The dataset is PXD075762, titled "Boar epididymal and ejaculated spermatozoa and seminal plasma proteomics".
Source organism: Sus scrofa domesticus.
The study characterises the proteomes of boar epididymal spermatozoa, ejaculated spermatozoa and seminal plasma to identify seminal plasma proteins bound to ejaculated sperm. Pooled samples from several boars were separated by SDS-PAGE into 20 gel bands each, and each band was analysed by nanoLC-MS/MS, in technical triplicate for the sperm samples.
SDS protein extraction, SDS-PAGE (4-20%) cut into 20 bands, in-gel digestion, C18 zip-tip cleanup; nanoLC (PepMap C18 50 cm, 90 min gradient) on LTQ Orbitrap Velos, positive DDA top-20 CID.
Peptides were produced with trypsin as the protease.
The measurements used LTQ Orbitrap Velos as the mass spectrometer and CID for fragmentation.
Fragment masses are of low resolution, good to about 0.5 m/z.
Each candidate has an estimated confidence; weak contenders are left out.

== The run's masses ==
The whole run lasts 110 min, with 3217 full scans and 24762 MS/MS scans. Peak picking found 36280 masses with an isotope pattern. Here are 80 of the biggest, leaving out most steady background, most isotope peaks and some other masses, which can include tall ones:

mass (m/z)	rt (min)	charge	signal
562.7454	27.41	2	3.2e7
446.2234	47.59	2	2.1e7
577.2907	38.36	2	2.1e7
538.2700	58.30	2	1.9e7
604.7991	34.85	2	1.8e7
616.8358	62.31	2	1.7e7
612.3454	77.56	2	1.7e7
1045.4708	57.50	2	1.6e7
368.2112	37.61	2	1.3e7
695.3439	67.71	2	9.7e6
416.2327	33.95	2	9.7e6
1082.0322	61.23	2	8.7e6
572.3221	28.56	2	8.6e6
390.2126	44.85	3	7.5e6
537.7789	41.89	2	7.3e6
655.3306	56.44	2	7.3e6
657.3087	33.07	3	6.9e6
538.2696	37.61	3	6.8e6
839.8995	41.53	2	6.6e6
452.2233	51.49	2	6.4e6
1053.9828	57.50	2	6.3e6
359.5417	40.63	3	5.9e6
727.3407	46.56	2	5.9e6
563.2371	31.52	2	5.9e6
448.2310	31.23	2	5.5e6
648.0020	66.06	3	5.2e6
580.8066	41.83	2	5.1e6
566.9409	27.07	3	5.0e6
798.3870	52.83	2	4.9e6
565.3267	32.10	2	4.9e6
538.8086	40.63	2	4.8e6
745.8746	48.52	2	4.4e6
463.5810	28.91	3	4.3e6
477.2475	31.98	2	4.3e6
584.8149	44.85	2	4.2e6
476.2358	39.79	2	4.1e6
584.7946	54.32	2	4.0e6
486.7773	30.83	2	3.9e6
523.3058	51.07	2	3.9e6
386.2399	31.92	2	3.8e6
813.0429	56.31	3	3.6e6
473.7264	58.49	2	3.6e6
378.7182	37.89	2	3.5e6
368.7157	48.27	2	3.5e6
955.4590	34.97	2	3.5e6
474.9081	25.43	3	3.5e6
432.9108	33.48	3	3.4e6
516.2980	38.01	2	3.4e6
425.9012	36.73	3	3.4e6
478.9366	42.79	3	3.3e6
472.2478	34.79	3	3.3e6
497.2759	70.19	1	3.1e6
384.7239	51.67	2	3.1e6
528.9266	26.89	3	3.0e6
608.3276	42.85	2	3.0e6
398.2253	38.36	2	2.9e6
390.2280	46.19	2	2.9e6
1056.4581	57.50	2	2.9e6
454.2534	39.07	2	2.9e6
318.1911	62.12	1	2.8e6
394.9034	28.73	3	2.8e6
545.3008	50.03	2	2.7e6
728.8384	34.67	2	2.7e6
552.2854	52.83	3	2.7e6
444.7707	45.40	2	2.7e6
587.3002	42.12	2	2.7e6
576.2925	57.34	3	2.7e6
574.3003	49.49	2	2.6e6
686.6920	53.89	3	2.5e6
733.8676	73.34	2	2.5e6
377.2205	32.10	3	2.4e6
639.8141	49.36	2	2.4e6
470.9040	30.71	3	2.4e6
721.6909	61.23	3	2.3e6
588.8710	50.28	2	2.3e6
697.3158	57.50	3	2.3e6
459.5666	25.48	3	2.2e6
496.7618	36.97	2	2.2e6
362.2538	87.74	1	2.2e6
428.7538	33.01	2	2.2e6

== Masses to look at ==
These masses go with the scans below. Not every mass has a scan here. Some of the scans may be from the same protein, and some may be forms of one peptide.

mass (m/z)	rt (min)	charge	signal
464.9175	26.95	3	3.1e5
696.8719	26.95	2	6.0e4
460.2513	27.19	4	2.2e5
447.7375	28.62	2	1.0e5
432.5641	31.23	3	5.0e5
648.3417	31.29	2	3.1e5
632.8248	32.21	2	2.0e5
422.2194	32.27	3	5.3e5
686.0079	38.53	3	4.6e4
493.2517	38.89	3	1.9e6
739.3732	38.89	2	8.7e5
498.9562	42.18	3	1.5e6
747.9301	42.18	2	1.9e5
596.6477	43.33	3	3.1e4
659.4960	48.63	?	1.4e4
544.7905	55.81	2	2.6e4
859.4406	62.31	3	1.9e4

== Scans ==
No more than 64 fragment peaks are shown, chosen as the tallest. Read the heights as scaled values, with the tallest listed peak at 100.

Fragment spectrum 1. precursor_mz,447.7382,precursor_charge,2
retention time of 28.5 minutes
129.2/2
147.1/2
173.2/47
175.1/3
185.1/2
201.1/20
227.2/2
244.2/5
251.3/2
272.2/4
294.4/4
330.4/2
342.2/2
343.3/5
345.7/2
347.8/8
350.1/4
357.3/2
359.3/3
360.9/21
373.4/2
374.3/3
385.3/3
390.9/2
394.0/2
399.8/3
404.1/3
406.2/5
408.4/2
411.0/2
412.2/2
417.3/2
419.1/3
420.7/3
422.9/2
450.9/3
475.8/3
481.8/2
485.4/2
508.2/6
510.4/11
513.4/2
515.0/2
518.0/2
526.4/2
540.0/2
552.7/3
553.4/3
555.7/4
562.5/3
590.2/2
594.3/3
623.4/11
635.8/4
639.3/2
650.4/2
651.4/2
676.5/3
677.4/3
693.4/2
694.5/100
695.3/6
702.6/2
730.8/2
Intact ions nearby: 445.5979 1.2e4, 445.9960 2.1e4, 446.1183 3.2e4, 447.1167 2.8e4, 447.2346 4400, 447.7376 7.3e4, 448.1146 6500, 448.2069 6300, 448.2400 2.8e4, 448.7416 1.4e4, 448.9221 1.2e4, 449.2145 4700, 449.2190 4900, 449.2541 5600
Proposed peptides:
1) SIAIHEPQ	99%
Interpreted peaks: 373.4 (y3) | 510.4 (y4) | 623.4 (y5) | 694.5 (y6) | 347.8 (y6++) | 201.1 (b2) | 272.2 (b3) | 385.3 (b4) | 651.4 (b6) | 129.2 (y1-H2O) | 676.5 (y6-H2O) | 677.4 (y6-NH3) | 173.2 (a2) | 357.3 (a4)

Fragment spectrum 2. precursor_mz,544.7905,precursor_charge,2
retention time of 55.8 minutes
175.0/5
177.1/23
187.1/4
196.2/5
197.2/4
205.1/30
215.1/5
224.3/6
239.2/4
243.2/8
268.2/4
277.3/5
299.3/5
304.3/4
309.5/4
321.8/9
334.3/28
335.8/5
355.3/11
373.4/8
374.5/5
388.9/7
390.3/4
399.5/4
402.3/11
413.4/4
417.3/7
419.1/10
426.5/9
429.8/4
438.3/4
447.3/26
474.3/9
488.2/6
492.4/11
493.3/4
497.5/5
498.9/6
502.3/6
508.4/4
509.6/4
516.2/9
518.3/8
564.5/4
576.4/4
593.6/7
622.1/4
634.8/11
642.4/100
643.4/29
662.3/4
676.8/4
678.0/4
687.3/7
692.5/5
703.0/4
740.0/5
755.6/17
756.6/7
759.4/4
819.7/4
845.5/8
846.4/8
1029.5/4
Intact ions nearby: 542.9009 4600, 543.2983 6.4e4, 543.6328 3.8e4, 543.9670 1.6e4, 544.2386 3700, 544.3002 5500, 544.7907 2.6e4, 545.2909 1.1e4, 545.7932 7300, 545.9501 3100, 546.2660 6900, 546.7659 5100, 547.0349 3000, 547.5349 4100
Proposed peptides:
1) GFELPAGIER	99%
Interpreted peaks: 304.3 (y2) | 417.3 (y3) | 474.3 (y4) | 642.4 (y6) | 321.8 (y6++) | 755.6 (y7) | 205.1 (b2) | 334.3 (b3) | 447.3 (b4) | 187.1 (b2-H2O) | 177.1 (a2) | 516.2 (y9++ or a5) | 643.4 (y6 13C) | 756.6 (y7 13C)

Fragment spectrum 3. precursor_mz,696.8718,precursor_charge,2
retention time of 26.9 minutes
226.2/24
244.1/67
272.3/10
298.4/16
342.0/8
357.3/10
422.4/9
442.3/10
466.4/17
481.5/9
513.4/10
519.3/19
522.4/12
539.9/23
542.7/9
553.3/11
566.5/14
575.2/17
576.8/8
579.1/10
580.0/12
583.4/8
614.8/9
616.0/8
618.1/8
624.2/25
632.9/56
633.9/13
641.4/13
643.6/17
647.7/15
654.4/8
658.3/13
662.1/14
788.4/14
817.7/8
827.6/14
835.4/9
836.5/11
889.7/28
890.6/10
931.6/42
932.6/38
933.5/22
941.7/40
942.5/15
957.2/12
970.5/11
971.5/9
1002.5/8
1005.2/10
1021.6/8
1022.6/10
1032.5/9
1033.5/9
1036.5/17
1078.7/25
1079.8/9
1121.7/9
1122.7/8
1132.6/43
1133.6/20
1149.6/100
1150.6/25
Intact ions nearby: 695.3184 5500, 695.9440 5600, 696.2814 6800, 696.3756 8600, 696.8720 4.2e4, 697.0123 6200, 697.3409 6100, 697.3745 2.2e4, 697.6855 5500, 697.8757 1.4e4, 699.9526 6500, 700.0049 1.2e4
Proposed peptides:
1) KWHNENNLLPK	99%
Interpreted peaks: 244.1 (y2) | 357.3 (y3) | 827.6 (y7) | 941.7 (y8) | 1078.7 (y9) | 539.9 (y9++) | 632.9 (y10++) | 1036.5 (b8) | 1149.6 (b9) | 226.2 (y2-H2O) | 1132.6 (b9-NH3) | 942.5 (y8 13C) | 1079.8 (y9 13C) | 1133.6 (b9-NH3 13C) | 1150.6 (b9 13C)

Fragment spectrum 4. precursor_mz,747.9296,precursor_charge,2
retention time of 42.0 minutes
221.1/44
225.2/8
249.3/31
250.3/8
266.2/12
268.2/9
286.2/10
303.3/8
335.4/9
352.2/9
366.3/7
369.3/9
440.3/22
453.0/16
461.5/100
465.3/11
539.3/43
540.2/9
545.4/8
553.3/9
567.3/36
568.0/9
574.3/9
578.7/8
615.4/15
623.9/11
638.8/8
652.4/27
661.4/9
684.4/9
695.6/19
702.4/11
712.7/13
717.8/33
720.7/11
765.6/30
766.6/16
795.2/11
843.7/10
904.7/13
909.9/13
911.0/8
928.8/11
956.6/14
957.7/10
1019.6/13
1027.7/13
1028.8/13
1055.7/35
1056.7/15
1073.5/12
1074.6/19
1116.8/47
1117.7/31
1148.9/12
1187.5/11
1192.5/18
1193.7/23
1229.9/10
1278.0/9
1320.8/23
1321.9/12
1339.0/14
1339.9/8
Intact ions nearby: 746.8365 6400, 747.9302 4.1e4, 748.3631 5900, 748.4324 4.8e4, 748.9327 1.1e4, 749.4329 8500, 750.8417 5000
Proposed peptides:
1) TFLPDRLLVHQR	50%
2) TFLPDRLIVHQR	50%
Interpreted peaks under the best match: 303.3 (y2) | 440.3 (y3) | 539.3 (y4) | 652.4 (y5) | 765.6 (y6) | 461.5 (y7++) | 567.3 (y9++) | 623.9 (y10++) | 249.3 (b2) | 574.3 (b5) | 956.6 (b8) | 1055.7 (b9) | 1320.8 (b11) | 286.2 (y2-NH3) | 1019.6 (y8-NH3) | 221.1 (a2) | 702.4 (a6) | 540.2 (y4 13C) | 766.6 (y6 13C) | 957.7 (b8 13C) | 1056.7 (b9 13C) | 1321.9 (b11 13C)

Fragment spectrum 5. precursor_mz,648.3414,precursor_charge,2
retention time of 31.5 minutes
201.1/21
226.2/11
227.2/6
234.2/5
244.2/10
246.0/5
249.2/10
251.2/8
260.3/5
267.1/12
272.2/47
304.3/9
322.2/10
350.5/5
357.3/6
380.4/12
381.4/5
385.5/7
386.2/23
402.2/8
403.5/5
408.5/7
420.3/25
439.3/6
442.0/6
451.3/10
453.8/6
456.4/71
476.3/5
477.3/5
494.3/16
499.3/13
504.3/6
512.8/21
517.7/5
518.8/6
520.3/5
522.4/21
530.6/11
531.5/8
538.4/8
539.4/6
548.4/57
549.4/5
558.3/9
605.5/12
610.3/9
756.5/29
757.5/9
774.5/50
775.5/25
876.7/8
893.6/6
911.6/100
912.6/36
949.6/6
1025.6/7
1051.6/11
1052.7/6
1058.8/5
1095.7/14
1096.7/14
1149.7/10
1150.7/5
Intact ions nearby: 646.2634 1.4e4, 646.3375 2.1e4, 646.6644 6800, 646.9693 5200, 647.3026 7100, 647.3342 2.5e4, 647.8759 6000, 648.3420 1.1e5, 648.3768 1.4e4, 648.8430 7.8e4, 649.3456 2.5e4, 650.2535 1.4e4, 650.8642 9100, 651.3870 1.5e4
Compared with scan 1, the neutral mass is about 401.21 Da heavier. Recurring here: that scan's b2 and b3. Shifted by that mass: that scan's y3 to 774.5 (y6 here), y4 to 911.6 (y7 here), y6 to 1095.7 (y9 here).
Proposed peptides:
1) SIAIHEPQC(cam)LK	95%
Interpreted peaks: 260.3 (y2) | 420.3 (y3) | 548.4 (y4) | 774.5 (y6) | 911.6 (y7) | 456.4 (y7++) | 512.8 (y8++) | 1095.7 (y9) | 201.1 (b2) | 272.2 (b3) | 522.4 (b5) | 1149.7 (b10) | 402.2 (y3-H2O) | 756.5 (y6-H2O) | 893.6 (y7-H2O) | 504.3 (b5-H2O) | 244.2 (a3) | 357.3 (a4) | 549.4 (y4 13C) | 757.5 (y6-H2O 13C) | 775.5 (y6 13C) | 912.6 (y7 13C) | 1150.7 (b10 13C)

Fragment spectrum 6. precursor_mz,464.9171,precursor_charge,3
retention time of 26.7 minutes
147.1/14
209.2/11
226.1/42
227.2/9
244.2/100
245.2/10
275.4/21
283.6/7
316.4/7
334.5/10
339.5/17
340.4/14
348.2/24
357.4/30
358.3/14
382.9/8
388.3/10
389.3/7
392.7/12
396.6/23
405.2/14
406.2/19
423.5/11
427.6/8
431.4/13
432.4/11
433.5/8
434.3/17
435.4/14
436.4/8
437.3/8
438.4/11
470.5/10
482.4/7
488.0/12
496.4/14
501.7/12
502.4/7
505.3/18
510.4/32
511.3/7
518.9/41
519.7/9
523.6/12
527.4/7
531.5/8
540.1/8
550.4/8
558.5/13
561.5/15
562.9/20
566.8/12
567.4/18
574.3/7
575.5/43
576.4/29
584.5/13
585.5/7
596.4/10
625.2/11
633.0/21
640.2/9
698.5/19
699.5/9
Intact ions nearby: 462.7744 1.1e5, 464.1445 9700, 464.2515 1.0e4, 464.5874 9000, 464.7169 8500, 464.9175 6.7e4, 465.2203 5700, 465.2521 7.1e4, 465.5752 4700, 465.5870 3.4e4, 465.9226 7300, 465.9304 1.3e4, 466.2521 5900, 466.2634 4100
The same neutral mass as scan 3, at another charge and at about the same time. Recurring here: that scan's y2, y3, y9++ and y10++.
Proposed peptides:
1) KWHNENNLLPK	99%
Interpreted peaks: 147.1 (y1) | 244.2 (y2) | 357.4 (y3) | 470.5 (y4) | 584.5 (y5) | 698.5 (y6) | 540.1 (y9++) | 633.0 (y10++) | 348.2 (b5++) | 518.9 (b8++) | 575.5 (b9++) | 226.1 (y2-H2O) | 699.5 (y6 13C)

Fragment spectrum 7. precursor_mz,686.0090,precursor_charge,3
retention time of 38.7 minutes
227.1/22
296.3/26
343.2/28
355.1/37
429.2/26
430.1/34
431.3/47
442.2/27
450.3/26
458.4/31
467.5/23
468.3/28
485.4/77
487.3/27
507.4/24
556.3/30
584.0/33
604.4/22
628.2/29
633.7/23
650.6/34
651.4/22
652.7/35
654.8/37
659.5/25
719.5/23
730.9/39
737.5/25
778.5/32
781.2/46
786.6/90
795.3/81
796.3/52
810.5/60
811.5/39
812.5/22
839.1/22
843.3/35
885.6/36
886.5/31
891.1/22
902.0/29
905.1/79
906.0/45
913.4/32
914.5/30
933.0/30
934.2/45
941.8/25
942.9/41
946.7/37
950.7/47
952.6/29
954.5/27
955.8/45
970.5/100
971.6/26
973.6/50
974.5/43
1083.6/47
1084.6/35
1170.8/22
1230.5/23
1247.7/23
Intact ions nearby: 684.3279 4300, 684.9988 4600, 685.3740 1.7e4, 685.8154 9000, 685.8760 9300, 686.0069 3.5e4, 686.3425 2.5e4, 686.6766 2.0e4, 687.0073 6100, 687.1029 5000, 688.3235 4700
Proposed peptides:
1) RPPTVVC(cam)YIC(cam)GREYGTK	99%
Interpreted peaks: 468.3 (y4) | 970.5 (y8) | 1083.6 (y9) | 902.0 (y15++) | 950.7 (y16++) | 650.6 (b6) | 973.6 (b8) | 487.3 (b8++) | 652.7 (b11++) | 795.3 (b13++) | 905.1 (b15++) | 955.8 (b16++) | 450.3 (y4-H2O) | 941.8 (y16-H2O++) | 810.5 (y7 or b7) | 971.6 (y8 13C) | 1084.6 (y9 13C)

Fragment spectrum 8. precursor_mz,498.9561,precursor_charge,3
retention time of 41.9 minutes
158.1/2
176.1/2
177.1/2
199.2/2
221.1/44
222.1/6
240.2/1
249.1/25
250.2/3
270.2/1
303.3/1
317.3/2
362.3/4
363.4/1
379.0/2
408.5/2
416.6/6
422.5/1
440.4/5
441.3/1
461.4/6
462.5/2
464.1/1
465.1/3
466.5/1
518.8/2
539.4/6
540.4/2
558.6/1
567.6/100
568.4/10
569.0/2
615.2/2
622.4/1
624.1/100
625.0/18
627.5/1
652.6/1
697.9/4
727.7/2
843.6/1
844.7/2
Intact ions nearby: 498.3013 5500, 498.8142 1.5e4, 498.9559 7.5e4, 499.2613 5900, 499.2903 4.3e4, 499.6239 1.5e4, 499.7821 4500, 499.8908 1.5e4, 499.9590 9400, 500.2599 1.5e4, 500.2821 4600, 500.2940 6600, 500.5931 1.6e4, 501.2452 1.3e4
Proposed peptides:
1) TFLPDRLLVHQR	50%
2) TFLPDRLIVHQR	50%
Interpreted peaks under the best match: 440.4 (y3) | 539.4 (y4) | 461.4 (y7++) | 518.8 (y8++) | 567.6 (y9++) | 624.1 (y10++) | 416.6 (y10+++) | 249.1 (b2) | 362.3 (b3) | 221.1 (a2) | 363.4 (b3 13C) | 441.3 (y3 13C) | 540.4 (y4 13C)

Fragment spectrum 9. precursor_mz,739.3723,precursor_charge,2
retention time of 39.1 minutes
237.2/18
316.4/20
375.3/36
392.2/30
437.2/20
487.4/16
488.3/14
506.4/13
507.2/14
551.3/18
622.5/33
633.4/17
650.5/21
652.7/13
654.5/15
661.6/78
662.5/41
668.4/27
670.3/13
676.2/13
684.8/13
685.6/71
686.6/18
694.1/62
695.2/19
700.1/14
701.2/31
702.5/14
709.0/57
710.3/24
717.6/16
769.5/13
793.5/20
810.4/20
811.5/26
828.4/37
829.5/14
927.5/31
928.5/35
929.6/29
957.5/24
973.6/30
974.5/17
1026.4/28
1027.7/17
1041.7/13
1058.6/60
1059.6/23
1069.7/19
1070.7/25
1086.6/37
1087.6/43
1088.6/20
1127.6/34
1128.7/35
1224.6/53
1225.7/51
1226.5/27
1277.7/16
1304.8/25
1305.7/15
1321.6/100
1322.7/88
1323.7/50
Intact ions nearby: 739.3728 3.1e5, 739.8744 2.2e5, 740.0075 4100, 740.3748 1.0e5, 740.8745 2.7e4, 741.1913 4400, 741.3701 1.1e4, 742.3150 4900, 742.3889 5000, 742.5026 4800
Compared with scan 7, this peptide measures about 578.28 Da lighter. The peaks in common include that scan's b6 and b8. Shifted by that mass, divided by the ion's charge: that scan's y8 to 392.2 (y3 here), y16++ to 661.6 (y11++ here).
Proposed peptides:
1) RPPTVVC(cam)YIC(cam)GR	99%
Interpreted peaks: 392.2 (y3) | 668.4 (y5) | 828.4 (y6) | 927.5 (y7) | 1026.4 (y8) | 1127.6 (y9) | 1224.6 (y10) | 1321.6 (y11) | 661.6 (y11++) | 551.3 (b5) | 650.5 (b6) | 810.4 (b7) | 973.6 (b8) | 1086.6 (b9) | 237.2 (b2-NH3) | 633.4 (b6-NH3) | 793.5 (b7-NH3) | 829.5 (y6 13C) | 974.5 (b8 13C) | 1225.7 (y10 13C) | 1322.7 (y11 13C)

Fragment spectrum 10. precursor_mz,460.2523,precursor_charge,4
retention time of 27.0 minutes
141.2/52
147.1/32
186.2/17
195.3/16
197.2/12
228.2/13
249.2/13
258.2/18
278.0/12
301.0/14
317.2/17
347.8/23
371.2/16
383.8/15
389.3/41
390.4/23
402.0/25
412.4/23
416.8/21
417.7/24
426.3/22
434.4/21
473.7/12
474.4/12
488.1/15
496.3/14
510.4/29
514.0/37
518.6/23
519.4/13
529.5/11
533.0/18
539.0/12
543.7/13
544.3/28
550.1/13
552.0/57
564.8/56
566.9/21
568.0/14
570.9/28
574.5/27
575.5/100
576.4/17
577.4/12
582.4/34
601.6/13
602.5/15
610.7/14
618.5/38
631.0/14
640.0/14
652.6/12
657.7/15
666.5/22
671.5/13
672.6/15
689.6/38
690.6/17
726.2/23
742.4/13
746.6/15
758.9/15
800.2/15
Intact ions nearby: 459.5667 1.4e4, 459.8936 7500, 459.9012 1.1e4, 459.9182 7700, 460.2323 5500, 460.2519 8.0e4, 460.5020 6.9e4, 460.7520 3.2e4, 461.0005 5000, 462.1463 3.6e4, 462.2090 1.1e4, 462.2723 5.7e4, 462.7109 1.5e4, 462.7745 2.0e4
Proposed peptides:
1) C(cam)RTIASLLTAAPNPHSK picked at isotope +1	35%
Interpreted peaks: 147.1 (y1) | 371.2 (y3) | 582.4 (y5) | 518.6 (y10++) | 618.5 (y12++) | 317.2 (b2) | 544.3 (b10++)

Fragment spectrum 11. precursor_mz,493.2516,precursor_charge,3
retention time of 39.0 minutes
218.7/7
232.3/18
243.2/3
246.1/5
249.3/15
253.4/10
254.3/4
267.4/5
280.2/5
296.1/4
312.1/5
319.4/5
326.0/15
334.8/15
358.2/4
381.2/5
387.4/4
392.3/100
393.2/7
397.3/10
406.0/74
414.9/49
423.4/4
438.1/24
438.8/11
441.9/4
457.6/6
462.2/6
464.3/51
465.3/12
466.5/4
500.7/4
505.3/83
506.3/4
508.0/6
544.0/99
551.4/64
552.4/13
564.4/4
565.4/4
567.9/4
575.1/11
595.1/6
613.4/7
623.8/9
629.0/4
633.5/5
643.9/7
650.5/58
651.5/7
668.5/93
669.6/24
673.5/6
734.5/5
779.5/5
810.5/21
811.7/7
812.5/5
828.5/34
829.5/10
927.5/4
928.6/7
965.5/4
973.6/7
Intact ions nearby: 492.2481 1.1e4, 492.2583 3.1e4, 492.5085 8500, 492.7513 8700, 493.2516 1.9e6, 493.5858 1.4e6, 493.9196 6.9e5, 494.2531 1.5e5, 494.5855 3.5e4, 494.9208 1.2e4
The same neutral mass as scan 9, at another charge and at about the same time. The peaks in common include that scan's b5, b6, b7, b8, y3, y5, y6 and y7.
Proposed peptides:
1) RPPTVVC(cam)YIC(cam)GR	99%
Interpreted peaks: 232.3 (y2) | 392.3 (y3) | 505.3 (y4) | 253.4 (y4++) | 668.5 (y5) | 334.8 (y5++) | 828.5 (y6) | 414.9 (y6++) | 927.5 (y7) | 464.3 (y7++) | 564.4 (y9++) | 551.4 (b5) | 650.5 (b6) | 326.0 (b6++) | 810.5 (b7) | 406.0 (b7++) | 973.6 (b8) | 544.0 (b9++) | 623.8 (b10++) | 393.2 (y3 13C) | 506.3 (y4 13C) | 552.4 (b5 13C) | 651.5 (b6 13C) | 669.6 (y5 13C) | 829.5 (y6 13C)

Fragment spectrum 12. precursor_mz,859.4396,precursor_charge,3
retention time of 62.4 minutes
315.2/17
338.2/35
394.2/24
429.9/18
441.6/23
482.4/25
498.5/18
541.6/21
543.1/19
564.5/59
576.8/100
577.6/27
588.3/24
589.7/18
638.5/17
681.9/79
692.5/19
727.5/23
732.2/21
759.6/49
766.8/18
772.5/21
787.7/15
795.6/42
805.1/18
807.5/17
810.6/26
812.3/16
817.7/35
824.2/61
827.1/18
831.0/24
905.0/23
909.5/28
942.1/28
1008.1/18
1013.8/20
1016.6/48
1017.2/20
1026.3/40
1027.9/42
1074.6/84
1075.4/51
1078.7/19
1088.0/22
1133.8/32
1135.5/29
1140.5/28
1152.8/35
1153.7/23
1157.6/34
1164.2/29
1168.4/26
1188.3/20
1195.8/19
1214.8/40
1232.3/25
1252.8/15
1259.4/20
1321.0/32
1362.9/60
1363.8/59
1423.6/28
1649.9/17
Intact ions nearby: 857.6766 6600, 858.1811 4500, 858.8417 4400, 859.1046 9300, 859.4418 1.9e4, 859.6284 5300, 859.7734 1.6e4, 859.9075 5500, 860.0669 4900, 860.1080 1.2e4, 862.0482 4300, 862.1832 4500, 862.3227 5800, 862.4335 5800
Proposed peptides:
1) ISDIDSQVQEVPLPESFKPEYR	80%
2) ISDIDSQVQQVPLPESFKPEYR picked at isotope +1	5%
Interpreted peaks under the best match: 338.2 (y2) | 564.5 (y4) | 692.5 (y5) | 1152.8 (y9) | 1362.9 (y11) | 681.9 (y11++) | 1017.2 (y17++) | 1074.6 (y18++) | 1232.3 (y21++) | 759.6 (b7) | 429.9 (b8++) | 1214.8 (b11) | 1008.1 (y17-H2O++) | 1153.7 (y9 13C) | 1363.8 (y11 13C)

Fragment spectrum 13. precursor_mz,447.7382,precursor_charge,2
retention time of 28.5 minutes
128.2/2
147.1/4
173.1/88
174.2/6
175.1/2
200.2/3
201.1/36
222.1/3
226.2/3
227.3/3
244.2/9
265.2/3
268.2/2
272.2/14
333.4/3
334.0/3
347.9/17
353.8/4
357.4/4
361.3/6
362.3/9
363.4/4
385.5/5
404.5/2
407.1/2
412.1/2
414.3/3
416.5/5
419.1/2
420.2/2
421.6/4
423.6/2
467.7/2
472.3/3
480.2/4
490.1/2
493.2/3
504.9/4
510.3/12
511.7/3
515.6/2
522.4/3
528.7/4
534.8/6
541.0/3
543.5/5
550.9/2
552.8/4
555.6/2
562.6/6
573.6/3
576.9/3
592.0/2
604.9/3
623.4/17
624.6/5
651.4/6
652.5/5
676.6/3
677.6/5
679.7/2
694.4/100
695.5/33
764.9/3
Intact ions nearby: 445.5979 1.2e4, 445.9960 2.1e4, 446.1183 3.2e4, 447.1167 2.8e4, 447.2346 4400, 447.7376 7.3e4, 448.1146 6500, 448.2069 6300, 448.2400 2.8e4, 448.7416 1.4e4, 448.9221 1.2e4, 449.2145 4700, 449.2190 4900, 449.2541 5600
Same precursor as scan 1 and at about the same time. Recurring here: scan 1's b2, b3, b6, y4, y5, y6 and y6++.
Proposed peptides:
1) SIAIHEPQ	99%
Interpreted peaks: 147.1 (y1) | 510.3 (y4) | 623.4 (y5) | 694.4 (y6) | 347.9 (y6++) | 201.1 (b2) | 272.2 (b3) | 522.4 (b5) | 651.4 (b6) | 226.2 (y2-H2O) | 173.1 (a2) | 244.2 (y2 or a3) | 624.6 (y5 13C) | 695.5 (y6 13C)

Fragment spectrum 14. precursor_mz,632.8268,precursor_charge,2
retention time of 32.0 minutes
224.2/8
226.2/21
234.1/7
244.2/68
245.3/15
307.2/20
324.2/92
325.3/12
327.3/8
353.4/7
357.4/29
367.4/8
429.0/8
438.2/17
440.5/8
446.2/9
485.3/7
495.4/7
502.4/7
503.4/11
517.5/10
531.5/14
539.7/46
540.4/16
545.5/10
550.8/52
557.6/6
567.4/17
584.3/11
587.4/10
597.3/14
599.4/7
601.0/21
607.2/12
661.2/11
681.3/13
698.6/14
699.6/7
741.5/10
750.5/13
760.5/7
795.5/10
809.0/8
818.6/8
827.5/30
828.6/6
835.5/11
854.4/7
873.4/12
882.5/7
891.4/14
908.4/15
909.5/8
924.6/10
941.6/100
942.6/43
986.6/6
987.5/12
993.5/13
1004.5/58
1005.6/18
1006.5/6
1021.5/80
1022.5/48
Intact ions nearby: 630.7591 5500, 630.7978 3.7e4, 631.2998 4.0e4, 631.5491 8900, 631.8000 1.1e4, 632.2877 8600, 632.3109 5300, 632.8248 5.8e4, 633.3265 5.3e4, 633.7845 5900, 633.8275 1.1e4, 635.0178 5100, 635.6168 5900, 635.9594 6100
Against scan 3, the neutral mass is about 128.09 Da lighter. Shared peaks include that scan's y2, y3, y7, y8 and y9++. Shifted by that mass: that scan's b8 to 908.4 (b7 here), b9 to 1021.5 (b8 here).
Proposed peptides:
1) WHNENNLLPK	99%
Interpreted peaks: 244.2 (y2) | 357.4 (y3) | 698.6 (y6) | 827.5 (y7) | 941.6 (y8) | 539.7 (y9++) | 324.2 (b2) | 438.2 (b3) | 681.3 (b5) | 795.5 (b6) | 908.4 (b7) | 1021.5 (b8) | 226.2 (y2-H2O) | 924.6 (y8-NH3) | 891.4 (b7-NH3) | 1004.5 (b8-NH3) | 567.4 (b4 or y5-NH3) | 699.6 (y6 13C) | 828.6 (y7 13C) | 909.5 (b7 13C) | 942.6 (y8 13C) | 1005.6 (b8-NH3 13C) | 1022.5 (b8 13C)

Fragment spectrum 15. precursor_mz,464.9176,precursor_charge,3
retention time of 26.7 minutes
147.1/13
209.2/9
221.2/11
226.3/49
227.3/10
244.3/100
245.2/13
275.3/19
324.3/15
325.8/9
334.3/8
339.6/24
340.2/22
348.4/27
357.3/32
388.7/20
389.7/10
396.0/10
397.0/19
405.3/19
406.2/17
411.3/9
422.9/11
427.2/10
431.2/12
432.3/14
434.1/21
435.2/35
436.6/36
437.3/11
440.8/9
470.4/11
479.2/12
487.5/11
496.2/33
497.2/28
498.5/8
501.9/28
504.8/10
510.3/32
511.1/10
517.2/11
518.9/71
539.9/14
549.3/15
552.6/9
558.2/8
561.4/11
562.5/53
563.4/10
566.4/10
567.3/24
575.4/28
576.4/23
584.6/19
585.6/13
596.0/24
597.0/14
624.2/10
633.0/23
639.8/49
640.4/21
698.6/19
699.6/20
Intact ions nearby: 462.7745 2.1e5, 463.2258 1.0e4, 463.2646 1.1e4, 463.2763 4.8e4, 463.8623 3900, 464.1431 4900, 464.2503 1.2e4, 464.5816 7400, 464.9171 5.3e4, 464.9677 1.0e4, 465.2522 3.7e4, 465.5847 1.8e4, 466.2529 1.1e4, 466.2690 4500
The same precursor as scan 6 and at about the same time. Shared peaks include scan 6's b9++, y1, y2, y3, y4, y6, y9++ and y10++.
Proposed peptides:
1) KWHNENNLLPK	99%
Interpreted peaks: 147.1 (y1) | 244.3 (y2) | 357.3 (y3) | 470.4 (y4) | 698.6 (y6) | 539.9 (y9++) | 633.0 (y10++) | 348.4 (b5++) | 518.9 (b8++) | 575.4 (b9++) | 226.3 (y2-H2O) | 405.3 (b6++ or y7-H2O++)

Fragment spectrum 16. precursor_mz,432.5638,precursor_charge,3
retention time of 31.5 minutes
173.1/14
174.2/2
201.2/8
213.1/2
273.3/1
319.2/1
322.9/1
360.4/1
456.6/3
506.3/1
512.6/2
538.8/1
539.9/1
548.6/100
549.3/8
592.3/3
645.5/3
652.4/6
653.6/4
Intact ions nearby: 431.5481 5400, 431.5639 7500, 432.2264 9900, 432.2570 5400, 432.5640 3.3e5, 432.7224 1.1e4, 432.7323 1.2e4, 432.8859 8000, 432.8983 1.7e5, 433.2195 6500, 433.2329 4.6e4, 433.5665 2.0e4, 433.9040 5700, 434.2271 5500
Proposed peptides:
1) SIAIHEPQC(cam)LK	99%
Interpreted peaks: 645.5 (y5) | 456.6 (y7++) | 201.2 (b2) | 173.1 (a2) | 548.6 (y4 or y9++)

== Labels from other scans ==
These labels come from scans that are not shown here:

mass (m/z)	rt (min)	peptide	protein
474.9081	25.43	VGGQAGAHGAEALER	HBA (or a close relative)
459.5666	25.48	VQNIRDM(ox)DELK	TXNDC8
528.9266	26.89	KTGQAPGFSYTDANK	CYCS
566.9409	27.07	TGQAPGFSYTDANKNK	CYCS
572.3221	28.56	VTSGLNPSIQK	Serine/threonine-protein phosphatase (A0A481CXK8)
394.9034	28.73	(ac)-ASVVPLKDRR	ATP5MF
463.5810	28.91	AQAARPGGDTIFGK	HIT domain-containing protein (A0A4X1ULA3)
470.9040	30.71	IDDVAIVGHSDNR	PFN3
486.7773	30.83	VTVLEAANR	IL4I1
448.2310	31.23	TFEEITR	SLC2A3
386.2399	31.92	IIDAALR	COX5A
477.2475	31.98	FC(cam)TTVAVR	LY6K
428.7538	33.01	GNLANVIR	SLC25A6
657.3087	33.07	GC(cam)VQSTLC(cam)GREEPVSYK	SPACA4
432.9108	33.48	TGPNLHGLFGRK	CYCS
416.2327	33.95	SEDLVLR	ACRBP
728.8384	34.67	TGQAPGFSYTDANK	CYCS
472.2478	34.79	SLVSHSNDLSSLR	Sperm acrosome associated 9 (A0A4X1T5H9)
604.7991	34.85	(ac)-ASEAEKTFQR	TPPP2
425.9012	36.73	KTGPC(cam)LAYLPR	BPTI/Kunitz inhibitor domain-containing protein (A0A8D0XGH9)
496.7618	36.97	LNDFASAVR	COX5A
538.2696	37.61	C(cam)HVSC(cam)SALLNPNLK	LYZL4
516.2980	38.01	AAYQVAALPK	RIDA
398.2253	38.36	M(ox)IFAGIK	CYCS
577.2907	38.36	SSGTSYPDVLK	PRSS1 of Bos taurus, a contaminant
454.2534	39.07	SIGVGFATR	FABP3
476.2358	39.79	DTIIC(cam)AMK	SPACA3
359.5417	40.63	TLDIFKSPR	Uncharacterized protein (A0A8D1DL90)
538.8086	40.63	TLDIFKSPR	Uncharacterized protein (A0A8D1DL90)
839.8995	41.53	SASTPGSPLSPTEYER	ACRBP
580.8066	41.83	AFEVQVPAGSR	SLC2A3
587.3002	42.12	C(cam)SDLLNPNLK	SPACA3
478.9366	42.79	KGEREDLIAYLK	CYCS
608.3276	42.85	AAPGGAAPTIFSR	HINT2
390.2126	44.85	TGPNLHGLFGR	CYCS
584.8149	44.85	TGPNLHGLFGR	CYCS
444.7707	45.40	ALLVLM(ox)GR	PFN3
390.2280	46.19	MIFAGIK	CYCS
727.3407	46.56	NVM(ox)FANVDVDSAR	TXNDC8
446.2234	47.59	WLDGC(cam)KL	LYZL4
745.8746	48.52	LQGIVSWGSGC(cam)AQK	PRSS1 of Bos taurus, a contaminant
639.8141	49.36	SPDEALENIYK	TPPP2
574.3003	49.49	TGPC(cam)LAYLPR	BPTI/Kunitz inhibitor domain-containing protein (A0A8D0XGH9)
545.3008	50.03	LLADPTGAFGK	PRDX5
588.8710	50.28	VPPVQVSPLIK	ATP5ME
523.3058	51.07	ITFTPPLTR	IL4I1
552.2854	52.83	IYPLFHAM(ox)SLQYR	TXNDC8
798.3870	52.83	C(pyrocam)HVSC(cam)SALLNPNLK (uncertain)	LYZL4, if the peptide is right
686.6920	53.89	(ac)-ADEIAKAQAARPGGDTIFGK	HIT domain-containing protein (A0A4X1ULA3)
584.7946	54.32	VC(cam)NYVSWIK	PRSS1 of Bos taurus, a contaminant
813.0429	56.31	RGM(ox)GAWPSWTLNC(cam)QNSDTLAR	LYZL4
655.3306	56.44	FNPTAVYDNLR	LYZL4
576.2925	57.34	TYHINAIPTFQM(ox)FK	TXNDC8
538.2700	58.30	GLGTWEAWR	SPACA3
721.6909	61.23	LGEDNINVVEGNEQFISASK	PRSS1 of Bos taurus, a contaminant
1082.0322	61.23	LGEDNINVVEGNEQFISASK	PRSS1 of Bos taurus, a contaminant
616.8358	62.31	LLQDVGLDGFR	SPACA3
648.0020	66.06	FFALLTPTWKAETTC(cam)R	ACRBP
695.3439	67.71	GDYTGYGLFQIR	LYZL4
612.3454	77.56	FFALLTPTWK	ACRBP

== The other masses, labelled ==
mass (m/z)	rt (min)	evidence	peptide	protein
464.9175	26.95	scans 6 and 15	KWHNENNLLPK	C2HC/C3H-type domain-containing protein (A0A8D1IDI5)
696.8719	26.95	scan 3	KWHNENNLLPK	C2HC/C3H-type domain-containing protein (A0A8D1IDI5)
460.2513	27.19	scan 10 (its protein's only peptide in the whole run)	C(cam)RTIASLLTAAPNPHSK picked at isotope +1 (only a guess)	Synaptopodin 2-like protein (A0A4X1T0X3), if the peptide is right (rests on one peptide)
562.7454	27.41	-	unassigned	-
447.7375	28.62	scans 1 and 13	SIAIHEPQ	C2HC/C3H-type domain-containing protein (A0A8D1IDI5)
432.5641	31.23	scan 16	SIAIHEPQC(cam)LK	C2HC/C3H-type domain-containing protein (A0A8D1IDI5)
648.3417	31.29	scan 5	SIAIHEPQC(cam)LK	C2HC/C3H-type domain-containing protein (A0A8D1IDI5)
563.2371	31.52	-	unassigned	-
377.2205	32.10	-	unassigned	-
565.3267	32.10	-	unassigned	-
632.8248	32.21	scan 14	WHNENNLLPK	C2HC/C3H-type domain-containing protein (A0A8D1IDI5)
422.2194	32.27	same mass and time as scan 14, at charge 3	WHNENNLLPK	C2HC/C3H-type domain-containing protein (A0A8D1IDI5)
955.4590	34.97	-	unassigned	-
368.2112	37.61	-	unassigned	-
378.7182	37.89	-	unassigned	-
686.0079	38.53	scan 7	RPPTVVC(cam)YIC(cam)GREYGTK	C2HC/C3H-type domain-containing protein (A0A8D1IDI5)
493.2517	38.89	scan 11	RPPTVVC(cam)YIC(cam)GR	C2HC/C3H-type domain-containing protein (A0A8D1IDI5)
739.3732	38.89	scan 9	RPPTVVC(cam)YIC(cam)GR	C2HC/C3H-type domain-containing protein (A0A8D1IDI5)
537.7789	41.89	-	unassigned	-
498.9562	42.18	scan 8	TFLPDRLLVHQR (I or L uncertain)	C2HC/C3H-type domain-containing protein (A0A8D1IDI5)
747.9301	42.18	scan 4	TFLPDRLLVHQR (I or L uncertain)	C2HC/C3H-type domain-containing protein (A0A8D1IDI5)
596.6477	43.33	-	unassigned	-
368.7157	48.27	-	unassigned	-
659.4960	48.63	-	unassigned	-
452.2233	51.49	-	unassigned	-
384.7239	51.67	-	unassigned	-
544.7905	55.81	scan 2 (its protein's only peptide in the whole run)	GFELPAGIER	FAM3B (rests on one peptide)
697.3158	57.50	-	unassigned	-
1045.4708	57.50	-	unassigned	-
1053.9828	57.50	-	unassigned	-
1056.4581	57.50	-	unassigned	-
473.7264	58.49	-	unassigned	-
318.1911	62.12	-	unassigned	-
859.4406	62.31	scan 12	ISDIDSQVQEVPLPESFKPEYR (uncertain)	SPESP1 (or a close relative), if the peptide is right
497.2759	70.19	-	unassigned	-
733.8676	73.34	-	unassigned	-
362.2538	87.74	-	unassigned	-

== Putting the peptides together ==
- Scans 1, 3, 4, 5, 6, 7, 8, 9, 11, 13, 14, 15 and 16: 7 peptides of C2HC/C3H-type domain-containing protein (A0A8D1IDI5). These scans cover residues 173-184 and 351-389 of its 461 residues.